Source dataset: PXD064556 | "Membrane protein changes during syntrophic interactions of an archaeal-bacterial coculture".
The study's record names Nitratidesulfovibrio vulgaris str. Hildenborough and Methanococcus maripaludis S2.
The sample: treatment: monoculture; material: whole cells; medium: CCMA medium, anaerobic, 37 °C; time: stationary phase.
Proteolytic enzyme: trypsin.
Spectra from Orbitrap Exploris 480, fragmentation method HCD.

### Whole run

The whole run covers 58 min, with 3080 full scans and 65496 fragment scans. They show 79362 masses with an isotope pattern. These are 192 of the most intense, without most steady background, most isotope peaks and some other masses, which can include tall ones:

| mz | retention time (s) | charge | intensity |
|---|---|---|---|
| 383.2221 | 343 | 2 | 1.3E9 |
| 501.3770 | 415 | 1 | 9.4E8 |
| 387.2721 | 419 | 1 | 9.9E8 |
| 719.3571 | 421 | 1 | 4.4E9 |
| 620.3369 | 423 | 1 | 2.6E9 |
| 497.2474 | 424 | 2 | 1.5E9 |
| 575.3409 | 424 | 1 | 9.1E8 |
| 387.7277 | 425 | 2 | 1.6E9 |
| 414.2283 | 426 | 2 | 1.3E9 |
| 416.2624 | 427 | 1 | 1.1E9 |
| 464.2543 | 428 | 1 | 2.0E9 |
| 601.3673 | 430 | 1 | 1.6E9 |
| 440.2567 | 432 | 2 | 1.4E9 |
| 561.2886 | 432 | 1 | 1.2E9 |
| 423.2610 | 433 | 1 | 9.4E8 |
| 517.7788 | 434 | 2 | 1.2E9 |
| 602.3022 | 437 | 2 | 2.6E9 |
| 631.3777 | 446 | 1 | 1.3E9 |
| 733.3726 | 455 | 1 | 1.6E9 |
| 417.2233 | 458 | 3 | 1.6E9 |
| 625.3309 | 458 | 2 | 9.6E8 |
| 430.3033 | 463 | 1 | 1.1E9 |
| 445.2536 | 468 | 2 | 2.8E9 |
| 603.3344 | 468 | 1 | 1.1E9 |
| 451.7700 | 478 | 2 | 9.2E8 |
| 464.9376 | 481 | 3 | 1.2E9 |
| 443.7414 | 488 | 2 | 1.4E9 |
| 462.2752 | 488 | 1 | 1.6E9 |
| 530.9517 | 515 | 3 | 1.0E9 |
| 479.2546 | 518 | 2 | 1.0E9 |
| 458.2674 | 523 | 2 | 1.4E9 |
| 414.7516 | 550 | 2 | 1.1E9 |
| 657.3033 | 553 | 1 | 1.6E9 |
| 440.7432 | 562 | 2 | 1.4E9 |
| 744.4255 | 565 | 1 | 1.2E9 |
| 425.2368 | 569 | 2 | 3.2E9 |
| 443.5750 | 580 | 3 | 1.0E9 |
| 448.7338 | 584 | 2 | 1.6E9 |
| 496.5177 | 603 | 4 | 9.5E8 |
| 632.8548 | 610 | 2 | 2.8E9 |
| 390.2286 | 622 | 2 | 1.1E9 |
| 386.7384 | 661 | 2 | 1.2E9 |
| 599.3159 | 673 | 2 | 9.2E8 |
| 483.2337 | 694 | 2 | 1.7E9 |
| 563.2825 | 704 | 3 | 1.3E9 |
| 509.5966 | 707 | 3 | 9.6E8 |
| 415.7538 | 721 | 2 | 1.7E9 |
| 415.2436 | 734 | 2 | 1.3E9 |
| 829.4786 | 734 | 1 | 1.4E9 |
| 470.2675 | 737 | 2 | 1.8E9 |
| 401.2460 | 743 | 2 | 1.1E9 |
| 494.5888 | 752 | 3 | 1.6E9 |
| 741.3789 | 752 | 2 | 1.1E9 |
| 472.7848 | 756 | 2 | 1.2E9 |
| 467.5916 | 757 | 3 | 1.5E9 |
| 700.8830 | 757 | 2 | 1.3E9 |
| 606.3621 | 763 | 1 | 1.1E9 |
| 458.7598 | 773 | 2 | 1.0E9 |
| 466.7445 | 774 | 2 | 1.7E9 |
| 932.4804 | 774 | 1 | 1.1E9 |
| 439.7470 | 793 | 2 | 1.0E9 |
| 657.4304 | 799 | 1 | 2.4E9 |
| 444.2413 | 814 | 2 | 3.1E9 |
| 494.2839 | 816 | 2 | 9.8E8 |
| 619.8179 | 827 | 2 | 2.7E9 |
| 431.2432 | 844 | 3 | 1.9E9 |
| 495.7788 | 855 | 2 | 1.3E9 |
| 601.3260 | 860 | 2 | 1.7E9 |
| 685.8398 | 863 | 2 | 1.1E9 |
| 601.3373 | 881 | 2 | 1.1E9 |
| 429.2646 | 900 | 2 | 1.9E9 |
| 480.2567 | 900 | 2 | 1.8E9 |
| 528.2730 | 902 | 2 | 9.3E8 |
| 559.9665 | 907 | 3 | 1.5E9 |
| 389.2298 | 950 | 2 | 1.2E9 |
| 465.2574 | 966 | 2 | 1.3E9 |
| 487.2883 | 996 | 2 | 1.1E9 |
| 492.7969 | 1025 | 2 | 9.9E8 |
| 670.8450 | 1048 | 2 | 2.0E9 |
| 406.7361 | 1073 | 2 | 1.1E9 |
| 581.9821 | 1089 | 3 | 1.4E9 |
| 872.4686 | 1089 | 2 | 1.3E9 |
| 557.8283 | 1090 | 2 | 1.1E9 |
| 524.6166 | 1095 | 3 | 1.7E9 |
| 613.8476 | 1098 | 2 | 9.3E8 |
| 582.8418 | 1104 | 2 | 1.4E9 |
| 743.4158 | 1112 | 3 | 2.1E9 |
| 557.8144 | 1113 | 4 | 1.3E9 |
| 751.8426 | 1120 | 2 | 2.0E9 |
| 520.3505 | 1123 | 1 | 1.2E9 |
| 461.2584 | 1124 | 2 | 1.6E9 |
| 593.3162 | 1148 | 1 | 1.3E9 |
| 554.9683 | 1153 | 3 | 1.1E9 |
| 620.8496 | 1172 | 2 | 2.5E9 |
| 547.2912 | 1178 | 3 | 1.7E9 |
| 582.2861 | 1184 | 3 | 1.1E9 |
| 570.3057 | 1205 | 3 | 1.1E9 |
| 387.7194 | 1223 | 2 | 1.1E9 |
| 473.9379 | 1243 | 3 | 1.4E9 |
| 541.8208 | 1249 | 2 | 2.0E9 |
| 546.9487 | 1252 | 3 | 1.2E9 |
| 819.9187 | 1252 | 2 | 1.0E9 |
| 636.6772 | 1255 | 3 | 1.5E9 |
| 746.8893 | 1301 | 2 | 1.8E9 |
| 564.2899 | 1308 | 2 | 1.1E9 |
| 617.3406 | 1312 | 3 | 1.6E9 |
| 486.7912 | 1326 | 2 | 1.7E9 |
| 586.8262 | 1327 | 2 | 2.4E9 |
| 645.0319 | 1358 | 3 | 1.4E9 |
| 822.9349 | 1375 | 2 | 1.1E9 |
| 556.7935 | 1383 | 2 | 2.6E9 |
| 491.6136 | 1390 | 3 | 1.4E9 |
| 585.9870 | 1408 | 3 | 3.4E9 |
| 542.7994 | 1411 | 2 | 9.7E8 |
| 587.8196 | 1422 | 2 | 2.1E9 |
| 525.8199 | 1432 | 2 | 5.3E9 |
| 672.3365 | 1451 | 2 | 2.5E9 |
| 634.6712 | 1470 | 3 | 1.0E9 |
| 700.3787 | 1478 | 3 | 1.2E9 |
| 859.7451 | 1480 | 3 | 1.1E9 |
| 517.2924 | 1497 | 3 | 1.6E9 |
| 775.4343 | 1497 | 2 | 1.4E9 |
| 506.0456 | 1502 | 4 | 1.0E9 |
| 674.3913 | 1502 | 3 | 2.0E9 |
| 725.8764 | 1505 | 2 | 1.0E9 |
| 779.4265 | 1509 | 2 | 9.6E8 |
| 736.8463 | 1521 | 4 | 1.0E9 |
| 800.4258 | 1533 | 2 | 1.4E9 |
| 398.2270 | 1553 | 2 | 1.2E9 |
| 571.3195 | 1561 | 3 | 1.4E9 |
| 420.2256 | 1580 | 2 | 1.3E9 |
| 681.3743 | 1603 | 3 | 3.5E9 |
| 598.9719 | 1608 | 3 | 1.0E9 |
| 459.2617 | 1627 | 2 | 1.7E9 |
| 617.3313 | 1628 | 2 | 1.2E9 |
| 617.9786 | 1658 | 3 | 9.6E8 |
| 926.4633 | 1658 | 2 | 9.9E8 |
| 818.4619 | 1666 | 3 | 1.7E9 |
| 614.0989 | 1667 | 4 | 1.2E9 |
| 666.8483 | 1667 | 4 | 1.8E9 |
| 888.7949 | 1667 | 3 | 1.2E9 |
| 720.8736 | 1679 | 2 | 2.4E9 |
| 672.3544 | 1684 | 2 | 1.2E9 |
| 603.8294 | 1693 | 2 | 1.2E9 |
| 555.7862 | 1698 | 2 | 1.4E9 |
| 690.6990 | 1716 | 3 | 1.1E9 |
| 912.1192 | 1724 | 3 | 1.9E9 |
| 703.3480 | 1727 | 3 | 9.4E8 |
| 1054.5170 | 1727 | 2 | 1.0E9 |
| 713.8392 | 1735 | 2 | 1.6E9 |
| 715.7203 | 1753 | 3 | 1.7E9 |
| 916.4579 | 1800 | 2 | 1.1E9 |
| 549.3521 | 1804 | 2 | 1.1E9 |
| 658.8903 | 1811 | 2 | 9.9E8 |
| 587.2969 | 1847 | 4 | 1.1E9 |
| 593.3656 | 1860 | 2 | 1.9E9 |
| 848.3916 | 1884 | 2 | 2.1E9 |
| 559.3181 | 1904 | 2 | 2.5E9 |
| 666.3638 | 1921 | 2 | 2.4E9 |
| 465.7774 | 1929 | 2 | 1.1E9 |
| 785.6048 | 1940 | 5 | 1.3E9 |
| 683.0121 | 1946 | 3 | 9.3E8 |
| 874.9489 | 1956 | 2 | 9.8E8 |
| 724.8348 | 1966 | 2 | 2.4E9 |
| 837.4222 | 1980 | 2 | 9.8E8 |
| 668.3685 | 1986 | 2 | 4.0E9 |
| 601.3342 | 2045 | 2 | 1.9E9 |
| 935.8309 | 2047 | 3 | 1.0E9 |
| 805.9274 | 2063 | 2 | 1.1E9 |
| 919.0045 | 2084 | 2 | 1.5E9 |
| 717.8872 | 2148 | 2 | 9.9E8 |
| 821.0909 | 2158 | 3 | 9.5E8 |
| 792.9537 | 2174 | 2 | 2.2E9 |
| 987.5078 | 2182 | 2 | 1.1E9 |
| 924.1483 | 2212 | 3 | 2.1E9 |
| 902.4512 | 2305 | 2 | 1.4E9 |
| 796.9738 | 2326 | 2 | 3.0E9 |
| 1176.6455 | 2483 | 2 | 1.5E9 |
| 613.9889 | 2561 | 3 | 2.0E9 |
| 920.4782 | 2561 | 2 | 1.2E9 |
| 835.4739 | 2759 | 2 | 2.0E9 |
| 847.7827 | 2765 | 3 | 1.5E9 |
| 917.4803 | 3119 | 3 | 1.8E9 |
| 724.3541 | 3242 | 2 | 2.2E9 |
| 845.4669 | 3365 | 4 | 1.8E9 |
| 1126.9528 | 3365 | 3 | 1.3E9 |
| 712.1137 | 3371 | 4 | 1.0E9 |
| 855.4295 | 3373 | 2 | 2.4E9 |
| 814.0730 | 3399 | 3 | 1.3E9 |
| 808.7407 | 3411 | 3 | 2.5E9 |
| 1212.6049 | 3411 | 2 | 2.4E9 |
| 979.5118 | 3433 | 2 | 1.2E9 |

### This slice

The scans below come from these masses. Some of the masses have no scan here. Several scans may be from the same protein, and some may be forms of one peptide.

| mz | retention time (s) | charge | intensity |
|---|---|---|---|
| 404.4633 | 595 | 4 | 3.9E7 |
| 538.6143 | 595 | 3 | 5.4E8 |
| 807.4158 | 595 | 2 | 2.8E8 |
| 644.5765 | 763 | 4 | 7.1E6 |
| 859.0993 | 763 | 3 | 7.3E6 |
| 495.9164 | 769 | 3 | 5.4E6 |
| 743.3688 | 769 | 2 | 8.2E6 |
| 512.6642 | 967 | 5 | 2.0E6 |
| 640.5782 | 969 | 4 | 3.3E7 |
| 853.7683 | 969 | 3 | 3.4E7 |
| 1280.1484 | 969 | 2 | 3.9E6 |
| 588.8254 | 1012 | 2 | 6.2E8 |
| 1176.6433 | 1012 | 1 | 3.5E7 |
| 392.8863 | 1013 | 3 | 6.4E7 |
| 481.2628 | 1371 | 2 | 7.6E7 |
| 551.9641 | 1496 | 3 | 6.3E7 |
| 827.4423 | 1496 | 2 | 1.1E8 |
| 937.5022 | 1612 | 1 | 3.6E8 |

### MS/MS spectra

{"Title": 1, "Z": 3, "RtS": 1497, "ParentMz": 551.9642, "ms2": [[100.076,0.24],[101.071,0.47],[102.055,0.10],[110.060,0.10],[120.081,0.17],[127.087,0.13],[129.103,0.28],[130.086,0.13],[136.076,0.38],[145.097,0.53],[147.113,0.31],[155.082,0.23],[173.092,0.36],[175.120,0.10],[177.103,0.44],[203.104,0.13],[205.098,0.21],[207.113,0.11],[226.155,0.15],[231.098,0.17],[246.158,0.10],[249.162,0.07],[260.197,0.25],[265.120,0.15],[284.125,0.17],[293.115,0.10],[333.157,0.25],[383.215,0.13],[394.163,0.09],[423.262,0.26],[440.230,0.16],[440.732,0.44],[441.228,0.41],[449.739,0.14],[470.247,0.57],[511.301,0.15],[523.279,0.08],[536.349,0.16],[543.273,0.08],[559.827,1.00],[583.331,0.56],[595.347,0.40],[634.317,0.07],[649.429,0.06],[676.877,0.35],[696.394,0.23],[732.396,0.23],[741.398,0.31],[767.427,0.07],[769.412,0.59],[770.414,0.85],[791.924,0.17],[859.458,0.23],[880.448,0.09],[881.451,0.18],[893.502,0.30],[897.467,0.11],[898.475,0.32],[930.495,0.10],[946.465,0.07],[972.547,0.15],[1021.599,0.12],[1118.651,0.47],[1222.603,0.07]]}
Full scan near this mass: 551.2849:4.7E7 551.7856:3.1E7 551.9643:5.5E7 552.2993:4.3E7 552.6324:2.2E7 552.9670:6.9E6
Shortlist:
- ATEYAPKDEIIYIK [99%]
From: Acetyl-CoA C-acetyltransferase (MMP1212, Q6LXY2)
Interpreted peaks: 102.055 imm(E) | 129.103 y1-H2O+ | 130.086 y1-NH3+ | 136.076 imm(Y) | 145.097 a2+ | 147.113 y1+ | 155.082 b2-H2O+ | 173.092 b2+ | 203.104 TE-CO internal | 226.155 PK internal | 231.098 TE internal | 260.197 y2+ | 265.120 EY-CO internal | 284.125 b3-H2O+ | 293.115 EY internal | 394.163 TEY internal | 423.262 y3+ | 511.301 y8++ | 536.349 y4+ | 559.827 y9++ | 595.347 y10++ | 649.429 y5+ | 676.877 y11++ | 696.394 PKDEII internal | 732.396 y12-H2O++ | 741.398 y12++ | 791.924 y13++ | 893.502 y7+ | 1021.599 y8+ | 1118.651 y9+
Likely interfering peptide: GFQWLSHAR [z=2] - 175.120 y1+ | 205.098 b2+ | 246.158 y2+ | 333.157 b3+ | 383.215 y3+ | 470.247 y4+ | 583.331 y5+ | 769.412 y6+ | 897.467 y7+

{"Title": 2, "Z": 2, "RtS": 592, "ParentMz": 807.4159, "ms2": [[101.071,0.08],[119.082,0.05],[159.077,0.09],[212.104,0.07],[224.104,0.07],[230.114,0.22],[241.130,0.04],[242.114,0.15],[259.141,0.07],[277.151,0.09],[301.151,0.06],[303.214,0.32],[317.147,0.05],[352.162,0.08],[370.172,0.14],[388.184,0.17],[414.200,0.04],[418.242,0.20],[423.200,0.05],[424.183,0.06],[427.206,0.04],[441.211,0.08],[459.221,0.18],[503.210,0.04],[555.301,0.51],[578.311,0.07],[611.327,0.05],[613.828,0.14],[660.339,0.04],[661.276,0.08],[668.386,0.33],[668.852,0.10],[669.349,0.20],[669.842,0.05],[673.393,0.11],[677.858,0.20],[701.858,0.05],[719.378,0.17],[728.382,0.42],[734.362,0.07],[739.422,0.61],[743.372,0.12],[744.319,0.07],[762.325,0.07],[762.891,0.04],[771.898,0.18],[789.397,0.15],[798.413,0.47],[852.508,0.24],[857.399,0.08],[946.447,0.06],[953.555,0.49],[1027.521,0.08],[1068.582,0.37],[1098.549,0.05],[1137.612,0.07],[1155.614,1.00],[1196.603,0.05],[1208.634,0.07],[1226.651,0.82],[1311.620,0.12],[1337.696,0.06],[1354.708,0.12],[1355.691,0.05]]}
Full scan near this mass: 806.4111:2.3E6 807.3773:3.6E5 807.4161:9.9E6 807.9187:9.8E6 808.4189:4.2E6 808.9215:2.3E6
Shortlist:
- ASTQASDTIALHDRK [99%]
From: Acetyl-CoA C-acetyltransferase (MMP1212, Q6LXY2)
Interpreted peaks: 101.071 imm(Q) | 159.077 b2+ | 212.104 TQ-H2O internal | 230.114 TQ internal | 242.114 b3-H2O+ | 301.151 TQA internal | 303.214 y2+ | 317.147 STQ internal | 370.172 b4-H2O+ | 388.184 b4+ | 418.242 y3+ | 441.211 b5-H2O+ | 459.221 b5+ | 555.301 y4+ | 578.311 y10++ | 613.828 y11++ | 661.276 b7+ | 668.386 y5+ | 668.852 y12-H2O++ | 669.349 y12-NH3++ | 677.858 y12++ | 719.378 y13-H2O++ | 728.382 y13++ | 734.362 b14++ | 739.422 y6+ | 744.319 b8-H2O+ | 762.325 b8+ | 762.891 y14-H2O++ | 771.898 y14++ | 798.413 p-H2O++ | 852.508 y7+ | 857.399 b9-H2O+ | 946.447 b10+ | 953.555 y8+ | 1068.582 y9+ | 1137.612 y10-H2O+ | 1155.614 y10+ | 1196.603 b12+ | 1208.634 y11-H2O+ | 1226.651 y11+ | 1311.620 b13+ | 1354.708 y12+

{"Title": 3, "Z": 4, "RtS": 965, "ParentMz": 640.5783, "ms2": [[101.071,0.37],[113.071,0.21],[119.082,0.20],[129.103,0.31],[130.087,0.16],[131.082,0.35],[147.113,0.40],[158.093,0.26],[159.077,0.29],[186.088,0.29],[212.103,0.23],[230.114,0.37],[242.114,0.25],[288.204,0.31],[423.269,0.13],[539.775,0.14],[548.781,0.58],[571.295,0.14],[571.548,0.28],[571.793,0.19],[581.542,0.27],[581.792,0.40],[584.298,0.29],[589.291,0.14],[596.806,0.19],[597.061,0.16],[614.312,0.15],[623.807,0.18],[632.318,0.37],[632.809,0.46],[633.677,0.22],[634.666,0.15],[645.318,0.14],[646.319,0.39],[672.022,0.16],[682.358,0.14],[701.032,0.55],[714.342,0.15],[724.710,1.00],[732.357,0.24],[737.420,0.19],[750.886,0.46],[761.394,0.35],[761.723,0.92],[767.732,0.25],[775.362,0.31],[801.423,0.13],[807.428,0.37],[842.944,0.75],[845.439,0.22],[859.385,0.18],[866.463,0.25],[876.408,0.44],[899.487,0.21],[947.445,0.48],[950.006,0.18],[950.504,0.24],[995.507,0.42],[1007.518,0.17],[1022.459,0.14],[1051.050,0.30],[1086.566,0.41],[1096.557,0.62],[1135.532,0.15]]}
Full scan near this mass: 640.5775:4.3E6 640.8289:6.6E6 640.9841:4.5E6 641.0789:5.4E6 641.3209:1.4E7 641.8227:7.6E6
Relative to scan 2, this peptide measures about 945.47 Da heavier. Recurring here: that scan's b2+. Shifted by that mass, divided by the ion's charge: that scan's y10++ to 1051.050 (y19++ here), y11++ to 1086.566 (y20++ here).
Shortlist:
- ASTQASDTIALHDRKDMTTLNAAK [90%]
From: Acetyl-CoA C-acetyltransferase (MMP1212, Q6LXY2)
Interpreted peaks: 101.071 imm(Q) | 129.103 y1-H2O+ | 130.087 y1-NH3+ | 131.082 a2+ | 147.113 y1+ | 159.077 b2+ | 242.114 b3-H2O+ | 633.677 y17+++ | 672.022 y18+++ | 682.358 y12++ | 701.032 y19+++ | 724.710 y20+++ | 750.886 y13++ | 807.428 y14++ | 842.944 y15++ | 899.487 y16++ | 947.445 y9-NH3+ | 950.006 y17++ | 950.504 y17++ isotope | 1007.518 y18++ | 1051.050 y19++ | 1086.566 y20++
Likely interfering peptide: SNSKEVSLQATENEDIR [z=3] - 288.204 y2+ | 645.318 b6+ | 646.319 y5+ | 732.357 b7+ | 775.362 y6+ | 845.439 b8+ | 876.408 y7+

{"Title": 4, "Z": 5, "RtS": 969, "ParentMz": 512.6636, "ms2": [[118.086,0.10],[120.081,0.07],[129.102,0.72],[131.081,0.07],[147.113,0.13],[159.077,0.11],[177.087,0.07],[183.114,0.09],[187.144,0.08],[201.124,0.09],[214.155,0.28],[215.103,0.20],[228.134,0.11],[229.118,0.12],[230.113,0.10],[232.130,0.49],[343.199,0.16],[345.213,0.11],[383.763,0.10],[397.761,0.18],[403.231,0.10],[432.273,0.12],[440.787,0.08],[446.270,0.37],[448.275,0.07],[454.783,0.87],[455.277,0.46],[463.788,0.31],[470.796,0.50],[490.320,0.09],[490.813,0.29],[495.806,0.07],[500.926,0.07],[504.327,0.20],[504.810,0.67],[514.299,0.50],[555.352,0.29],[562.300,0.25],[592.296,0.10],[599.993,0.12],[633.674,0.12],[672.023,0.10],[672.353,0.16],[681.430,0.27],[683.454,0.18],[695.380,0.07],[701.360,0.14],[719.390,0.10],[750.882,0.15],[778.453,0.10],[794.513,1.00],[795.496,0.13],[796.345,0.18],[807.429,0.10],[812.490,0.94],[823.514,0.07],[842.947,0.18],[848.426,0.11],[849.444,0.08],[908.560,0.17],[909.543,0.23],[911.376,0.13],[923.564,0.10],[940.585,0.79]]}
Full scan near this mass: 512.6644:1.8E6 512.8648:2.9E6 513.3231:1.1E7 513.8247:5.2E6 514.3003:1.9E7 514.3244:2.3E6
The same neutral mass as scan 3, at another charge and at about the same time. Shared peaks include that scan's b2+, y1+, y13++, y14++, y15++, y17+++ and y18+++.
Shortlist:
- ASTQASDTIALHDRKDMTTLNAAK [90%]
From: Acetyl-CoA C-acetyltransferase (MMP1212, Q6LXY2)
Interpreted peaks: 129.102 y1-H2O+ | 131.081 a2+ | 147.113 y1+ | 159.077 b2+ | 201.124 y2-NH3+ | 232.130 a3+ | 403.231 y4+ | 500.926 y13+++ | 562.300 y15+++ | 599.993 y16+++ | 633.674 y17+++ | 672.023 y18+++ | 672.353 y18+++ isotope | 750.882 y13++ | 807.429 y14++ | 842.947 y15++ | 849.444 y8+

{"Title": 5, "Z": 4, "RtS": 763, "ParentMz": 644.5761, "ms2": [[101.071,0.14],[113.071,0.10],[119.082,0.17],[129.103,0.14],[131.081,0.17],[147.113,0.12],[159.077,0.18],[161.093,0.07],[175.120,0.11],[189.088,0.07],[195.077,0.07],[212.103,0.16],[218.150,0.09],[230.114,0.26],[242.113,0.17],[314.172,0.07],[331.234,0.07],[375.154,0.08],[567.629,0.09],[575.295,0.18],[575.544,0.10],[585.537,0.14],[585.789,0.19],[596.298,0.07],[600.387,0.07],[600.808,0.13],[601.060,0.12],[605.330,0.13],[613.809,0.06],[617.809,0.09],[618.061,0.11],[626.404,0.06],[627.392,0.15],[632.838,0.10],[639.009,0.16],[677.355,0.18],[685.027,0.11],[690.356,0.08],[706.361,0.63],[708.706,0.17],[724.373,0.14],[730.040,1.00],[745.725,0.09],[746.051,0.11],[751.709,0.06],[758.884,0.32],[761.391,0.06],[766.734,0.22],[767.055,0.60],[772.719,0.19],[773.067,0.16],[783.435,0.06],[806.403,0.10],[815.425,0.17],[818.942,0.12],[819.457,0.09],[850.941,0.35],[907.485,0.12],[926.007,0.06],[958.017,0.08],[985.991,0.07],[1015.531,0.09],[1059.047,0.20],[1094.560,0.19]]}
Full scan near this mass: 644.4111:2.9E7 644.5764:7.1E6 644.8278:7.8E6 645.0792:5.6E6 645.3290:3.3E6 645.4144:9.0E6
Compared with scan 3, this peptide measures about 15.99 Da heavier. Recurring here: that scan's b2+ and y1+. Moved by the same mass, divided by the ion's charge: scan 3's y12++ to 690.356, y13++ to 758.884, y14++ to 815.425, y15++ to 850.941, y16++ to 907.485.
Shortlist:
- ASTQASDTIALHDRKDM(ox)TTLNAAK [99%]
From: Acetyl-CoA C-acetyltransferase (MMP1212, Q6LXY2)
Interpreted peaks: 101.071 imm(Q) | 129.103 y1-H2O+ | 131.081 a2+ | 147.113 y1+ | 159.077 b2+ | 161.093 ST-CO internal | 189.088 ST internal | 212.103 TQ-H2O internal | 218.150 y2+ | 230.114 TQ internal | 242.113 b3-H2O+ | 375.154 ASDT internal | 567.629 y15+++ | 605.330 y16+++ | 632.838 y11++ | 639.009 y17+++ | 677.355 y18+++ | 690.356 y12++ | 706.361 y19+++ | 730.040 y20+++ | 758.884 y13++ | 772.719 y21+++ | 806.403 y22+++ | 815.425 y14++ | 818.942 y15-CH4SO++ | 850.941 y15++ | 907.485 y16++ | 926.007 y17-CH4SO++ | 958.017 y17++ | 1015.531 y18++ | 1059.047 y19++ | 1094.560 y20++

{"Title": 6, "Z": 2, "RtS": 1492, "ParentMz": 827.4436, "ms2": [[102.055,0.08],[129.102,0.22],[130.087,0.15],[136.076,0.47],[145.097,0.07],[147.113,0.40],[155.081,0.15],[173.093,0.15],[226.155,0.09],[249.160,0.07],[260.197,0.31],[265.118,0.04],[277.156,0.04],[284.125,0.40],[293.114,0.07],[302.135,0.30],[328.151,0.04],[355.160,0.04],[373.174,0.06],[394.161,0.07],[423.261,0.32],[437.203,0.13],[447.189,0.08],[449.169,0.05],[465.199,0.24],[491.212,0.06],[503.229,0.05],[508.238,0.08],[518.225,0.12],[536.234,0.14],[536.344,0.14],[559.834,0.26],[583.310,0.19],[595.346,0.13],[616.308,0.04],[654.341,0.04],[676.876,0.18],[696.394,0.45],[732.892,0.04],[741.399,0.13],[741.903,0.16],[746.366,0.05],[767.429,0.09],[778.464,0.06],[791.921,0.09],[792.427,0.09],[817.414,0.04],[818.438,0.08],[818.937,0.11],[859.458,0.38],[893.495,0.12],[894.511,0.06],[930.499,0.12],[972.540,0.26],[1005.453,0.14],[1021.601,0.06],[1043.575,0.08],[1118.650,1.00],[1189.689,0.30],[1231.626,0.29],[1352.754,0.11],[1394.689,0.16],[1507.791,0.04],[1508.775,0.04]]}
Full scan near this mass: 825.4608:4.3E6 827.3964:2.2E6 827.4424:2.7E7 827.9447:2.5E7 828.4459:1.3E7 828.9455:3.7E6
Same neutral mass as scan 1, in a different charge state and at about the same time. Recurring here: scan 1's y7+, y8+, y9+, y9++, y10++, y11++, y12++ and y13++.
Shortlist:
- ATEYAPKDEIIYIK [99%]
From: Acetyl-CoA C-acetyltransferase (MMP1212, Q6LXY2)
Interpreted peaks: 102.055 imm(E) | 129.102 y1-H2O+ | 130.087 y1-NH3+ | 136.076 imm(Y) | 145.097 a2+ | 147.113 y1+ | 155.081 b2-H2O+ | 173.093 b2+ | 226.155 PK internal | 249.160 IY-CO internal | 260.197 y2+ | 265.118 EY-CO internal | 277.156 IY internal | 284.125 b3-H2O+ | 293.114 EY internal | 302.135 b3+ | 355.160 KDE-H2O internal | 373.174 KDE internal | 394.161 TEY internal | 423.261 y3+ | 437.203 a4+ | 447.189 b4-H2O+ | 465.199 b4+ | 503.229 b9++ | 508.238 a5+ | 518.225 b5-H2O+ | 536.234 b5+ | 536.344 y4+ | 559.834 y9++ | 583.310 PKDEI internal | 595.346 y10++ | 616.308 b11++ | 676.876 y11++ | 696.394 PKDEII internal | 732.892 y12-NH3++ | 741.399 y12++ | 741.903 y12++ isotope | 778.464 y6+ | 791.921 y13++ | 792.427 y13++ isotope | 818.438 p-H2O++ | 818.937 p-NH3++ | 893.495 y7+ | 1005.453 b9+ | 1021.601 y8+ | 1118.650 y9+ | 1189.689 y10+ | 1231.626 b11+ | 1352.754 y11+ | 1394.689 b12+ | 1507.791 b13+

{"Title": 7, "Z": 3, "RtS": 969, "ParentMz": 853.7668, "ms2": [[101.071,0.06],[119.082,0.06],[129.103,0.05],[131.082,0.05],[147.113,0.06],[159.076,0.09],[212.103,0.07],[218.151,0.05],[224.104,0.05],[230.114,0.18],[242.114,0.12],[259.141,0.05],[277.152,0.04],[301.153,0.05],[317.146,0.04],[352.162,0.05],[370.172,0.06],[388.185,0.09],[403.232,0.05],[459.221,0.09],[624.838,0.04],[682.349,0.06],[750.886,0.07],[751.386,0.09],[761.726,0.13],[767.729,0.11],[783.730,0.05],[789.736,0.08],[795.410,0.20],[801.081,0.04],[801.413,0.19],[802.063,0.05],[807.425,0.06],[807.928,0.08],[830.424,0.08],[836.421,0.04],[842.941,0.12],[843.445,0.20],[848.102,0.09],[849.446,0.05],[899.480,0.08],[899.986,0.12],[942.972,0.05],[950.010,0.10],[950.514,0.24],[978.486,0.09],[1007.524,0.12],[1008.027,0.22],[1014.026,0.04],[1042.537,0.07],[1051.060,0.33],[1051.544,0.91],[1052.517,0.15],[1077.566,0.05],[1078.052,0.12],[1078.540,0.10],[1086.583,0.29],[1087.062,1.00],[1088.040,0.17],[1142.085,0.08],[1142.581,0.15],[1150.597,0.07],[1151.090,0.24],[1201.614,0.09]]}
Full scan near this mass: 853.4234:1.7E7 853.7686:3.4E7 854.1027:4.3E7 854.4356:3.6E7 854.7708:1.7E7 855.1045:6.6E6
The same neutral mass as scan 4, in a different charge state and at about the same time. The peaks in common include that scan's b2+, y1+, y4+, y8+, y13++, y14++ and y15++.
Shortlist:
- ASTQASDTIALHDRKDMTTLNAAK [99%]
From: Acetyl-CoA C-acetyltransferase (MMP1212, Q6LXY2)
Interpreted peaks: 101.071 imm(Q) | 129.103 y1-H2O+ | 131.082 a2+ | 147.113 y1+ | 159.076 b2+ | 218.151 y2+ | 242.114 b3-H2O+ | 301.153 TQA internal | 317.146 STQ internal | 370.172 b4-H2O+ | 388.185 b4+ | 403.232 y4+ | 459.221 b5+ | 624.838 y11++ | 682.349 y12++ | 750.886 y13++ | 751.386 y13++ isotope | 801.081 y22+++ | 807.425 y14++ | 807.928 y14++ isotope | 842.941 y15++ | 843.445 y15++ isotope | 848.102 p-NH3+++ | 849.446 y8+ | 899.480 y16++ | 899.986 y16++ isotope | 950.010 y17++ | 1007.524 y18++ | 1008.027 y18++ isotope | 1042.537 y19-NH3++ | 1077.566 y20-H2O++ | 1078.052 y20-NH3++ | 1142.085 y21-NH3++ | 1142.581 y21-NH3++ isotope | 1150.597 y21++

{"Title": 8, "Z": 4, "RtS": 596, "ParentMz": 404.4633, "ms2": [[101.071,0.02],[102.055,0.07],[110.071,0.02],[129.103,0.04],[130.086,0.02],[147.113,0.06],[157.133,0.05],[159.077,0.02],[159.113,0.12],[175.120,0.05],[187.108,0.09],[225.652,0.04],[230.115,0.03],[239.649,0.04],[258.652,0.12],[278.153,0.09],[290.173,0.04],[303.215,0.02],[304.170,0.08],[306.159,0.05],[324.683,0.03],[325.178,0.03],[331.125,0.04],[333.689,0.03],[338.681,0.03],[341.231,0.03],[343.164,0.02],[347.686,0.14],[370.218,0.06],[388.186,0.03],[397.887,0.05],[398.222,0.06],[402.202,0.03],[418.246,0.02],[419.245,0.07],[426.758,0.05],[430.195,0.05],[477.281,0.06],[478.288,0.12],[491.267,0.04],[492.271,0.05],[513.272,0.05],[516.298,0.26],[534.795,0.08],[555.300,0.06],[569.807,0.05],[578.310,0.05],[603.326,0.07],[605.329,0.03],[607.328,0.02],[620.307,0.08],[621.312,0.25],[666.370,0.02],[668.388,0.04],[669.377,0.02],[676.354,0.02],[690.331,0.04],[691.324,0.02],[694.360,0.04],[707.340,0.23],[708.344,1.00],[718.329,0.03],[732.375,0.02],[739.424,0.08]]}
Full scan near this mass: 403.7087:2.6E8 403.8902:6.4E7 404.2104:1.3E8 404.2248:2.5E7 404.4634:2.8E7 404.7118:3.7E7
Shortlist:
- ASTQASDTIALHDRK as its M+1 isotope [99%]
From: Acetyl-CoA C-acetyltransferase (MMP1212, Q6LXY2)
Interpreted peaks: 101.071 imm(Q) | 110.071 imm(H) | 129.103 y1-H2O+ | 130.086 y1-NH3+ | 147.113 y1+ | 159.077 b2+ | 278.153 y4++ | 303.215 y2+ | 370.218 y6++ | 388.186 b4+ | 418.246 y3+ | 426.758 y7++ | 477.281 y8++ | 534.795 y9++ | 555.300 y4+ | 569.807 y10-NH3++ | 578.310 y10++ | 668.388 y5+ | 739.424 y6+

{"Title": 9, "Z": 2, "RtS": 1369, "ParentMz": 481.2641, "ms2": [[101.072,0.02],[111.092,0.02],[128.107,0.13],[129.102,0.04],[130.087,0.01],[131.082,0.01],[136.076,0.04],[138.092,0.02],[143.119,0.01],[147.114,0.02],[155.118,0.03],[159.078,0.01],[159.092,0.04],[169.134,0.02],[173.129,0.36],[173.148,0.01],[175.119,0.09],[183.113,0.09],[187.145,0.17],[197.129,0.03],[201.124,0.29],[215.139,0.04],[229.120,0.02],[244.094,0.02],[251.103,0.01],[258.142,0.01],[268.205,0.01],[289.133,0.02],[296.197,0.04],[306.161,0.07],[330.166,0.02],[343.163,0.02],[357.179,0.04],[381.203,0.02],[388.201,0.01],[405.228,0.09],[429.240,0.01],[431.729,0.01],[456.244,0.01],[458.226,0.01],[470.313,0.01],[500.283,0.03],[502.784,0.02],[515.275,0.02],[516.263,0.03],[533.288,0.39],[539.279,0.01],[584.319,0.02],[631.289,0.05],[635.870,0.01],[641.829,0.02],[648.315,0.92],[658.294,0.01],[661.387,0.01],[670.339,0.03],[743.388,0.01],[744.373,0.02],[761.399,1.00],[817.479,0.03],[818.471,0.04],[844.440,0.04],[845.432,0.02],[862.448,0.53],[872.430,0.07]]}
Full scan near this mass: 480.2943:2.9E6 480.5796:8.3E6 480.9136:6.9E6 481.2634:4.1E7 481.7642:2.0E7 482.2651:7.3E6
Shortlist:
- VTIDQVMR [99%]
From: Acetyl-CoA C-acetyltransferase (MMP1212, Q6LXY2)
Interpreted peaks: 101.072 imm(Q) | 173.129 a2+ | 175.119 y1+ | 183.113 b2-H2O+ | 187.145 TI-CO internal | 197.129 TI-H2O internal | 201.124 b2+ | 215.139 TI internal | 229.120 ID internal | 244.094 DQ internal | 289.133 y2-NH3+ | 296.197 b3-H2O+ | 306.161 y2+ | 330.166 TID internal | 343.163 DQV internal | 357.179 IDQ internal | 381.203 y6++ | 388.201 y3-NH3+ | 405.228 y3+ | 429.240 b4+ | 431.729 y7++ | 456.244 IDQV internal | 458.226 TIDQ internal | 515.275 y4-H2O+ | 516.263 y4-NH3+ | 533.288 y4+ | 539.279 b5-H2O+ | 631.289 y5-NH3+ | 648.315 y5+ | 743.388 y6-H2O+ | 744.373 y6-NH3+ | 761.399 y6+ | 844.440 y7-H2O+ | 862.448 y7+

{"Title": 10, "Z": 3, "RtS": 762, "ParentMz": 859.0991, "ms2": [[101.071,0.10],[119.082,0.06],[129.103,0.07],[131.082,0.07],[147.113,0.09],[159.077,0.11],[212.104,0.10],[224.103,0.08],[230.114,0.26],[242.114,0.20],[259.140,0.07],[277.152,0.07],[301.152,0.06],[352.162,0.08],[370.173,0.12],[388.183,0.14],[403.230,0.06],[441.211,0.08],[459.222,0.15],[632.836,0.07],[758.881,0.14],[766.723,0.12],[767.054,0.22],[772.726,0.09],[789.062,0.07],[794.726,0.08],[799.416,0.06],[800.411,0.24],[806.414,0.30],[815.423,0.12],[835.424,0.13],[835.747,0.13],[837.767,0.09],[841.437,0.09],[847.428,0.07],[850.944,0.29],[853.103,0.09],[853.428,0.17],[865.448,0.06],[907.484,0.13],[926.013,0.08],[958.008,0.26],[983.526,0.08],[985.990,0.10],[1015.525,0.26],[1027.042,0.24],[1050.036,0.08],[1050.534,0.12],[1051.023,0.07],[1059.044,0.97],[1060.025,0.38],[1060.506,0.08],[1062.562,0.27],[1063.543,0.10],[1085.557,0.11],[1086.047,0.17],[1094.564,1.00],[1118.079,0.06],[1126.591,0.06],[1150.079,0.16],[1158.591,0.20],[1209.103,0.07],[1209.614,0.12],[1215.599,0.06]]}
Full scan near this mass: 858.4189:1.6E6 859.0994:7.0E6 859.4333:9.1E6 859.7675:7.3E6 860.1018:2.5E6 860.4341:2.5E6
The same neutral mass as scan 5, in a different charge state and at about the same time. Recurring here: that scan's y14++, y15++, y16++, y17++, y18++, y19++, y20++ and y21+++.
Shortlist:
- ASTQASDTIALHDRKDM(ox)TTLNAAK [99%]
From: Acetyl-CoA C-acetyltransferase (MMP1212, Q6LXY2)
Interpreted peaks: 101.071 imm(Q) | 129.103 y1-H2O+ | 131.082 a2+ | 147.113 y1+ | 159.077 b2+ | 212.104 TQ-H2O internal | 230.114 TQ internal | 242.114 b3-H2O+ | 301.152 TQA internal | 370.173 b4-H2O+ | 388.183 b4+ | 403.230 y4+ | 441.211 b5-H2O+ | 459.222 b5+ | 632.836 y11++ | 758.881 y13++ | 772.726 y21+++ | 806.414 y14-H2O++ | 815.423 y14++ | 835.424 y23+++ | 837.767 p-CH4SO+++ | 847.428 y8-H2O+ | 850.944 y15++ | 853.103 p-H2O+++ | 853.428 p-NH3+++ | 865.448 y8+ | 907.484 y16++ | 926.013 y17-CH4SO++ | 958.008 y17++ | 983.526 y18-CH4SO++ | 1015.525 y18++ | 1027.042 y19-CH4SO++ | 1050.036 y19-H2O++ | 1050.534 y19-NH3++ | 1059.044 y19++ | 1062.562 y20-CH4SO++ | 1085.557 y20-H2O++ | 1086.047 y20-NH3++ | 1094.564 y20++ | 1126.591 y21-CH4SO++ | 1150.079 y21-NH3++ | 1158.591 y21++ | 1209.103 y22++ | 1209.614 y22++ isotope

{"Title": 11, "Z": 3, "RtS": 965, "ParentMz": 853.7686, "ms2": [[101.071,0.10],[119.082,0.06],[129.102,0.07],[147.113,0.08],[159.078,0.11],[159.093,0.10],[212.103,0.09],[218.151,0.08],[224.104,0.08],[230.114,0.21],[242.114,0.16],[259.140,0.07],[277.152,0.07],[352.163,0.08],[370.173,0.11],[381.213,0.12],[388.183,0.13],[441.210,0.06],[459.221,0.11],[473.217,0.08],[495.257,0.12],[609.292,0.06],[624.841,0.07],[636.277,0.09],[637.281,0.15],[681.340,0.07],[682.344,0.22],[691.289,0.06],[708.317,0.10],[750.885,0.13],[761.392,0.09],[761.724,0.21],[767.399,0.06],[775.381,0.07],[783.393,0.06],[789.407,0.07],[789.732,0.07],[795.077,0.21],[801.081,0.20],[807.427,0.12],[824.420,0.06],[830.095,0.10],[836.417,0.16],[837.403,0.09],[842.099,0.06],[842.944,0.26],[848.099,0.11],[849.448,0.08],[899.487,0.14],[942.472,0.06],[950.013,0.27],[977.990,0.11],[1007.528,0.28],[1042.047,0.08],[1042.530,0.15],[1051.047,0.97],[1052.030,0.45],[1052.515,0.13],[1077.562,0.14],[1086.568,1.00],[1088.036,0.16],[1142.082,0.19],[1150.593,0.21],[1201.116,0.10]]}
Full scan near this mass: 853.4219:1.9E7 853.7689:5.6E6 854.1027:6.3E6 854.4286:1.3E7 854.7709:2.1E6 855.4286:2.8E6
Same neutral mass as scan 3, at another charge and at about the same time. Recurring here: scan 3's y13++, y14++, y15++, y16++, y17++, y18++, y19++ and y20++.
Shortlist:
- ASTQASDTIALHDRKDMTTLNAAK [99%]
From: Acetyl-CoA C-acetyltransferase (MMP1212, Q6LXY2)
Interpreted peaks: 101.071 imm(Q) | 129.102 y1-H2O+ | 147.113 y1+ | 159.078 b2+ | 212.103 TQ-H2O internal | 218.151 y2+ | 230.114 TQ internal | 242.114 b3-H2O+ | 370.173 b4-H2O+ | 388.183 b4+ | 441.210 b5-H2O+ | 459.221 b5+ | 624.841 y11++ | 750.885 y13++ | 767.399 y21+++ | 789.407 b15-H2O++ | 801.081 y22+++ | 807.427 y14++ | 830.095 y23+++ | 842.944 y15++ | 848.099 p-NH3+++ | 849.448 y8+ | 899.487 y16++ | 950.013 y17++ | 1007.528 y18++ | 1042.047 y19-H2O++ | 1042.530 y19-NH3++ | 1051.047 y19++ | 1077.562 y20-H2O++ | 1086.568 y20++ | 1142.082 y21-NH3++ | 1150.593 y21++ | 1201.116 y22++

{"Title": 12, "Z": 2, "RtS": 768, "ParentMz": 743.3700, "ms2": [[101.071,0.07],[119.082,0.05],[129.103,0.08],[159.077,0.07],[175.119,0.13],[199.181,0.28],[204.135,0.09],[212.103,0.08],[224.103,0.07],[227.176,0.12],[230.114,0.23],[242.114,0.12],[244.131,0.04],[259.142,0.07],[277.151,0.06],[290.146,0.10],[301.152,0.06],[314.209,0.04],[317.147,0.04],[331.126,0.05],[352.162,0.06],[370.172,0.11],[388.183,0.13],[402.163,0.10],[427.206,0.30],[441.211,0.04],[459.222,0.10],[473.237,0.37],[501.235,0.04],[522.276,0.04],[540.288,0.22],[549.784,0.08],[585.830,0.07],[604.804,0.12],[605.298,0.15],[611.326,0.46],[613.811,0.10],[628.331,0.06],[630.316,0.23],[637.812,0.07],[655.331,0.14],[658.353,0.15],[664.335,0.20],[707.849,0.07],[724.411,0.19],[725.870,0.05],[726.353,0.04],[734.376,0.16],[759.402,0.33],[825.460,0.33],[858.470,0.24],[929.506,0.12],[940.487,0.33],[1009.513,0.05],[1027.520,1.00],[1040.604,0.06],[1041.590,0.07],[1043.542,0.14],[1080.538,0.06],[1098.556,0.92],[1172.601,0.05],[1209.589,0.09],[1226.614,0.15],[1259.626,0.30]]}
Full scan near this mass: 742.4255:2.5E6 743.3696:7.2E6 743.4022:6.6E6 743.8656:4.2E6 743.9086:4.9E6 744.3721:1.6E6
Compared with scan 2, this peptide measures about 128.09 Da lighter. Recurring here: scan 2's b2+, b4+ and b5+. Moved by the same mass: scan 2's y2+ to 175.119 (y1+ here), y3+ to 290.146 (y2+ here), y4+ to 427.206 (y3+ here), y5+ to 540.288 (y4+ here), y6+ to 611.326 (y5+ here).
Shortlist:
- ASTQASDTIALHDR [99%]
From: Acetyl-CoA C-acetyltransferase (MMP1212, Q6LXY2)
Interpreted peaks: 101.071 imm(Q) | 159.077 b2+ | 175.119 y1+ | 212.103 TQ-H2O internal | 230.114 TQ internal | 242.114 b3-H2O+ | 290.146 y2+ | 301.152 TQA internal | 317.147 STQ internal | 370.172 b4-H2O+ | 388.183 b4+ | 402.163 QASD internal | 427.206 y3+ | 441.211 b5-H2O+ | 459.222 b5+ | 522.276 y4-H2O+ | 540.288 y4+ | 549.784 y10++ | 604.804 y11-H2O++ | 605.298 y11-NH3++ | 611.326 y5+ | 613.811 y11++ | 655.331 y12-H2O++ | 664.335 y12++ | 707.849 y13++ | 724.411 y6+ | 825.460 y7+ | 940.487 y8+ | 1009.513 y9-H2O+ | 1027.520 y9+ | 1080.538 y10-H2O+ | 1098.556 y10+ | 1209.589 y11-NH3+ | 1226.614 y11+
Likely interfering peptide: LISENAVTGKPGDGK [z=2] - 204.135 y2+ | 227.176 b2+ | 314.209 b3+ | 473.237 y5+ | 628.331 b6+ | 658.353 y7+ | 759.402 y8+ | 858.470 y9+ | 929.506 y10+ | 1259.626 y13+

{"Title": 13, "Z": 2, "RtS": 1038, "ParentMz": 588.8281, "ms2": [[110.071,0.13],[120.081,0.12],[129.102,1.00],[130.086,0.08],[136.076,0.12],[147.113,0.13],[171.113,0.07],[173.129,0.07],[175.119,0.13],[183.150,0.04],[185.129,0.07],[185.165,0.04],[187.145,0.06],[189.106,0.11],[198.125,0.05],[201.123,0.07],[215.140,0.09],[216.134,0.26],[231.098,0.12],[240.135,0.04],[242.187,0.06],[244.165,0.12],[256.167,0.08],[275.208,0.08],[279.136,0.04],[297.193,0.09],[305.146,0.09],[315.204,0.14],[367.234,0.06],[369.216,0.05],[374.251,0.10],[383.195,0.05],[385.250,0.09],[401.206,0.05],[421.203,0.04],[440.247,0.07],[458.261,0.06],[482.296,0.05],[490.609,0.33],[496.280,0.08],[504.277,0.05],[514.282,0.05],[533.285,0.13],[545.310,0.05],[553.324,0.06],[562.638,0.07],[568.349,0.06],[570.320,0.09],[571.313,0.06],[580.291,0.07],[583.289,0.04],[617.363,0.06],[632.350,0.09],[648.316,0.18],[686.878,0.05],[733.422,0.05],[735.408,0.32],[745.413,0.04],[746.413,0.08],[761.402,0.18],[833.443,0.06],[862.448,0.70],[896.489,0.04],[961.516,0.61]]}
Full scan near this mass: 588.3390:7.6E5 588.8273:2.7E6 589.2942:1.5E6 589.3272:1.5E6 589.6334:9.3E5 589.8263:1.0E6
Against scan 9, this peptide measures about 215.13 Da heavier. Shared peaks include scan 9's y1+, y4+, y5+, y6+ and y7+.
Shortlist:
- SKVTIDQVMR [99%]
From: Acetyl-CoA C-acetyltransferase (MMP1212, Q6LXY2)
Interpreted peaks: 175.119 y1+ | 198.125 b2-H2O+ | 216.134 b2+ | 256.167 b5-H2O++ | 297.193 b3-H2O+ | 315.204 b3+ | 533.285 y4+ | 545.310 y9++ | 648.316 y5+ | 761.402 y6+ | 862.448 y7+ | 961.516 y8+

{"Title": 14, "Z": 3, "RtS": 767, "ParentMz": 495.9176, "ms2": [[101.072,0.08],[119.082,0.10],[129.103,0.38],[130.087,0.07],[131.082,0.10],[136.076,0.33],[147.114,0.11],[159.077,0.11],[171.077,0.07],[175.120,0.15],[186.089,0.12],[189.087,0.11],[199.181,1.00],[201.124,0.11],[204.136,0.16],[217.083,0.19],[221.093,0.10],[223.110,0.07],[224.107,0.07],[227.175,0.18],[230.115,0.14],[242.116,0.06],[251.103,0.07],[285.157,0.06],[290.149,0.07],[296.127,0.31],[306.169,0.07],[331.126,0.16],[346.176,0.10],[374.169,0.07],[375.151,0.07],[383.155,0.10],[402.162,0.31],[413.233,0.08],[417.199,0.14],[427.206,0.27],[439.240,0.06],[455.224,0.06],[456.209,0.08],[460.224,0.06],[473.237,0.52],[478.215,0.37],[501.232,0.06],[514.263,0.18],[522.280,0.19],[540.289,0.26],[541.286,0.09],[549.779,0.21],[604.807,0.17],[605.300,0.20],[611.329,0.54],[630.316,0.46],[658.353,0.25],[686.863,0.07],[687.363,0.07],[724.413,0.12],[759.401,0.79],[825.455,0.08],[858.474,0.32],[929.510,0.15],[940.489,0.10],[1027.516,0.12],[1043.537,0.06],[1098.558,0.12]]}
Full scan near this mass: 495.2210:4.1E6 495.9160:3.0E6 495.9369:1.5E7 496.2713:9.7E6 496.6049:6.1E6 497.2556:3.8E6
The same neutral mass as scan 12, at another charge and at about the same time. Recurring here: that scan's y4+, y5+, y6+, y7+, y8+, y9+, y10+ and y10++.
Shortlist:
- ASTQASDTIALHDR [99%]
From: Acetyl-CoA C-acetyltransferase (MMP1212, Q6LXY2)
Interpreted peaks: 101.072 imm(Q) | 131.082 a2+ | 159.077 b2+ | 175.120 y1+ | 242.116 b3-H2O+ | 290.149 y2+ | 306.169 y5++ | 375.151 ASDT internal | 402.162 QASD internal | 413.233 y7++ | 417.199 SDTI internal | 427.206 y3+ | 514.263 y9++ | 522.280 y4-H2O+ | 540.289 y4+ | 549.779 y10++ | 604.807 y11-H2O++ | 605.300 y11-NH3++ | 611.329 y5+ | 724.413 y6+ | 825.455 y7+ | 940.489 y8+ | 1027.516 y9+ | 1098.558 y10+
Likely interfering peptide: LISENAVTGKPGDGK [z=3] - 147.114 y1+ | 204.136 y2+ | 227.175 b2+ | 473.237 y5+ | 658.353 y7+ | 759.401 y8+ | 858.474 y9+ | 929.510 y10+

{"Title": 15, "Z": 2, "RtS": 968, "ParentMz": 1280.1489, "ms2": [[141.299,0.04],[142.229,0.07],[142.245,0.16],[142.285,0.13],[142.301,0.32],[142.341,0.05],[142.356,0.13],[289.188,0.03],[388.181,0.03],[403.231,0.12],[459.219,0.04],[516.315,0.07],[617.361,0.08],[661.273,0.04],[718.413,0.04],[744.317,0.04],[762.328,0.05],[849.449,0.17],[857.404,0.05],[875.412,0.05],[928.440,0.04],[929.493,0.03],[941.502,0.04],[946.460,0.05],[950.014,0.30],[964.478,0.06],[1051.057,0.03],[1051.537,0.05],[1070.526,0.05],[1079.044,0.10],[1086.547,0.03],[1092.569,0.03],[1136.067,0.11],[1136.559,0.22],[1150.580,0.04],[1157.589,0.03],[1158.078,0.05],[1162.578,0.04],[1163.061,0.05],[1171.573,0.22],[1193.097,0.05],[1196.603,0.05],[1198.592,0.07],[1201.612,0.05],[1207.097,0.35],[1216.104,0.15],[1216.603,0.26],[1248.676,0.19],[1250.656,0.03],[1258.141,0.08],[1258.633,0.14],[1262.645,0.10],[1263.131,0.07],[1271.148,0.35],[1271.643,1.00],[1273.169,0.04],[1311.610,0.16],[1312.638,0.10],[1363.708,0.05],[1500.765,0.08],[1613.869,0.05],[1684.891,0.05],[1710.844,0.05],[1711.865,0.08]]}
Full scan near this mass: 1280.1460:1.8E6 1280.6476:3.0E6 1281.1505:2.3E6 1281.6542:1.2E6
Same neutral mass as scan 11, in a different charge state and at about the same time. The peaks in common include scan 11's b4+, b5+, y8+, y17++, y19++, y20++ and y21++.
Shortlist:
- ASTQASDTIALHDRKDMTTLNAAK [99%]
From: Acetyl-CoA C-acetyltransferase (MMP1212, Q6LXY2)
Interpreted peaks: 289.188 y3+ | 388.181 b4+ | 403.231 y4+ | 459.219 b5+ | 516.315 y5+ | 617.361 y6+ | 661.273 b7+ | 718.413 y7+ | 744.317 b8-H2O+ | 762.328 b8+ | 849.449 y8+ | 857.404 b9-H2O+ | 875.412 b9+ | 928.440 b10-H2O+ | 941.502 y17-NH3++ | 946.460 b10+ | 950.014 y17++ | 964.478 y9+ | 1051.057 y19++ | 1070.526 b20-NH3++ | 1079.044 b20++ | 1086.547 y20++ | 1092.569 y10+ | 1136.067 b21++ | 1136.559 b21++ isotope | 1150.580 y21++ | 1162.578 b22-H2O++ | 1163.061 b22-NH3++ | 1171.573 b22++ | 1196.603 b12+ | 1198.592 b23-NH3++ | 1207.097 b23++ | 1248.676 y11+ | 1271.148 p-H2O++ | 1271.643 p-NH3++ | 1311.610 b13+ | 1363.708 y12+ | 1500.765 y13+ | 1613.869 y14+ | 1684.891 y15+ | 1710.844 b16+

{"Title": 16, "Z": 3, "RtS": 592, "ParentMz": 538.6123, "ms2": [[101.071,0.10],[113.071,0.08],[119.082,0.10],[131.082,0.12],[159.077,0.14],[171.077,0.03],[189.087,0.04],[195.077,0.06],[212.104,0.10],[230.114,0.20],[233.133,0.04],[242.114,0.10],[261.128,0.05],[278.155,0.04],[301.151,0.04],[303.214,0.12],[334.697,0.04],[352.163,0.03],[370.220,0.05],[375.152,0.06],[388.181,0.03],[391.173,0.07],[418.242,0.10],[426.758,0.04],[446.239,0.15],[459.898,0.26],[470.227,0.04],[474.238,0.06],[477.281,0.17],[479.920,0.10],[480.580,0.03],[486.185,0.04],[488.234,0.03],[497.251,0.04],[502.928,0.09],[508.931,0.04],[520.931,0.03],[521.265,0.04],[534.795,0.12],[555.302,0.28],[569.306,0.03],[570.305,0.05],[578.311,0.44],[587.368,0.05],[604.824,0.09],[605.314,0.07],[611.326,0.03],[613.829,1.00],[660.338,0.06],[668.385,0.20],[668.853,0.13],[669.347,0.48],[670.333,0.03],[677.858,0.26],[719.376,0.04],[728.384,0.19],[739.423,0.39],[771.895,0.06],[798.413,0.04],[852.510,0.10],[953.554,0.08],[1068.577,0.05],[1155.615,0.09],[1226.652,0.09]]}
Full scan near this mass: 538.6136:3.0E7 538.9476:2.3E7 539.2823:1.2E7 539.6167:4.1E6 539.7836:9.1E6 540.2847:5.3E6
Same neutral mass as scan 2, in a different charge state and at about the same time. Recurring here: scan 2's y9+, y10+, y10++, y11+, y11++, y12++, y13++ and y14++.
Shortlist:
- ASTQASDTIALHDRK [99%]
From: Acetyl-CoA C-acetyltransferase (MMP1212, Q6LXY2)
Interpreted peaks: 101.071 imm(Q) | 131.082 a2+ | 159.077 b2+ | 171.077 ST-H2O internal | 189.087 ST internal | 212.104 TQ-H2O internal | 230.114 TQ internal | 242.114 b3-H2O+ | 278.155 y4++ | 301.151 TQA internal | 303.214 y2+ | 334.697 y5++ | 375.152 ASDT internal | 388.181 b4+ | 418.242 y3+ | 426.758 y7++ | 477.281 y8++ | 534.795 y9++ | 555.302 y4+ | 569.306 y10-H2O++ | 578.311 y10++ | 604.824 y11-H2O++ | 605.314 y11-NH3++ | 613.829 y11++ | 668.385 y5+ | 668.853 y12-H2O++ | 669.347 y12-NH3++ | 677.858 y12++ | 719.376 y13-H2O++ | 728.384 y13++ | 739.423 y6+ | 771.895 y14++ | 852.510 y7+ | 953.554 y8+ | 1068.577 y9+ | 1155.615 y10+ | 1226.652 y11+

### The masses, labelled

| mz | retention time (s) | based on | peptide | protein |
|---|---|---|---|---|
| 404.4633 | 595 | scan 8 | ASTQASDTIALHDRK as its M+1 isotope | Acetyl-CoA C-acetyltransferase (Q6LXY2) |
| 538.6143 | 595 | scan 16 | ASTQASDTIALHDRK | Acetyl-CoA C-acetyltransferase (Q6LXY2) |
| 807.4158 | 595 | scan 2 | ASTQASDTIALHDRK | Acetyl-CoA C-acetyltransferase (Q6LXY2) |
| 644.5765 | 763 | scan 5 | ASTQASDTIALHDRKDM(ox)TTLNAAK | Acetyl-CoA C-acetyltransferase (Q6LXY2) |
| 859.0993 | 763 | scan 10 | ASTQASDTIALHDRKDM(ox)TTLNAAK | Acetyl-CoA C-acetyltransferase (Q6LXY2) |
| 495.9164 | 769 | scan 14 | ASTQASDTIALHDR | Acetyl-CoA C-acetyltransferase (Q6LXY2) |
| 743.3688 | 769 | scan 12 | ASTQASDTIALHDR | Acetyl-CoA C-acetyltransferase (Q6LXY2) |
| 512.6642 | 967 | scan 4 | ASTQASDTIALHDRKDMTTLNAAK | Acetyl-CoA C-acetyltransferase (Q6LXY2) |
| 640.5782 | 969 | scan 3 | ASTQASDTIALHDRKDMTTLNAAK | Acetyl-CoA C-acetyltransferase (Q6LXY2) |
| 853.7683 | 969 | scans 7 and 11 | ASTQASDTIALHDRKDMTTLNAAK | Acetyl-CoA C-acetyltransferase (Q6LXY2) |
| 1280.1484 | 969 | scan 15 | ASTQASDTIALHDRKDMTTLNAAK | Acetyl-CoA C-acetyltransferase (Q6LXY2) |
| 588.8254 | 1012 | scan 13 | SKVTIDQVMR | Acetyl-CoA C-acetyltransferase (Q6LXY2) |
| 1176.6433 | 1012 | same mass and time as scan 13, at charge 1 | SKVTIDQVMR | Acetyl-CoA C-acetyltransferase (Q6LXY2) |
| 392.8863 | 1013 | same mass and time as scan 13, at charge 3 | SKVTIDQVMR | Acetyl-CoA C-acetyltransferase (Q6LXY2) |
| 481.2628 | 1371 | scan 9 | VTIDQVMR | Acetyl-CoA C-acetyltransferase (Q6LXY2) |
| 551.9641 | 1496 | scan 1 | ATEYAPKDEIIYIK | Acetyl-CoA C-acetyltransferase (Q6LXY2) |
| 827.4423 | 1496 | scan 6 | ATEYAPKDEIIYIK | Acetyl-CoA C-acetyltransferase (Q6LXY2) |
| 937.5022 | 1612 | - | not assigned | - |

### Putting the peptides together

- Scans 1, 2, 3, 4, 5, 6, 7, 8, 9, 10, 11, 12, 13, 14, 15 and 16: 6 peptides of Acetyl-CoA C-acetyltransferase (MMP1212, Q6LXY2). These scans cover residues 184-193 and 224-261 of its 392 residues.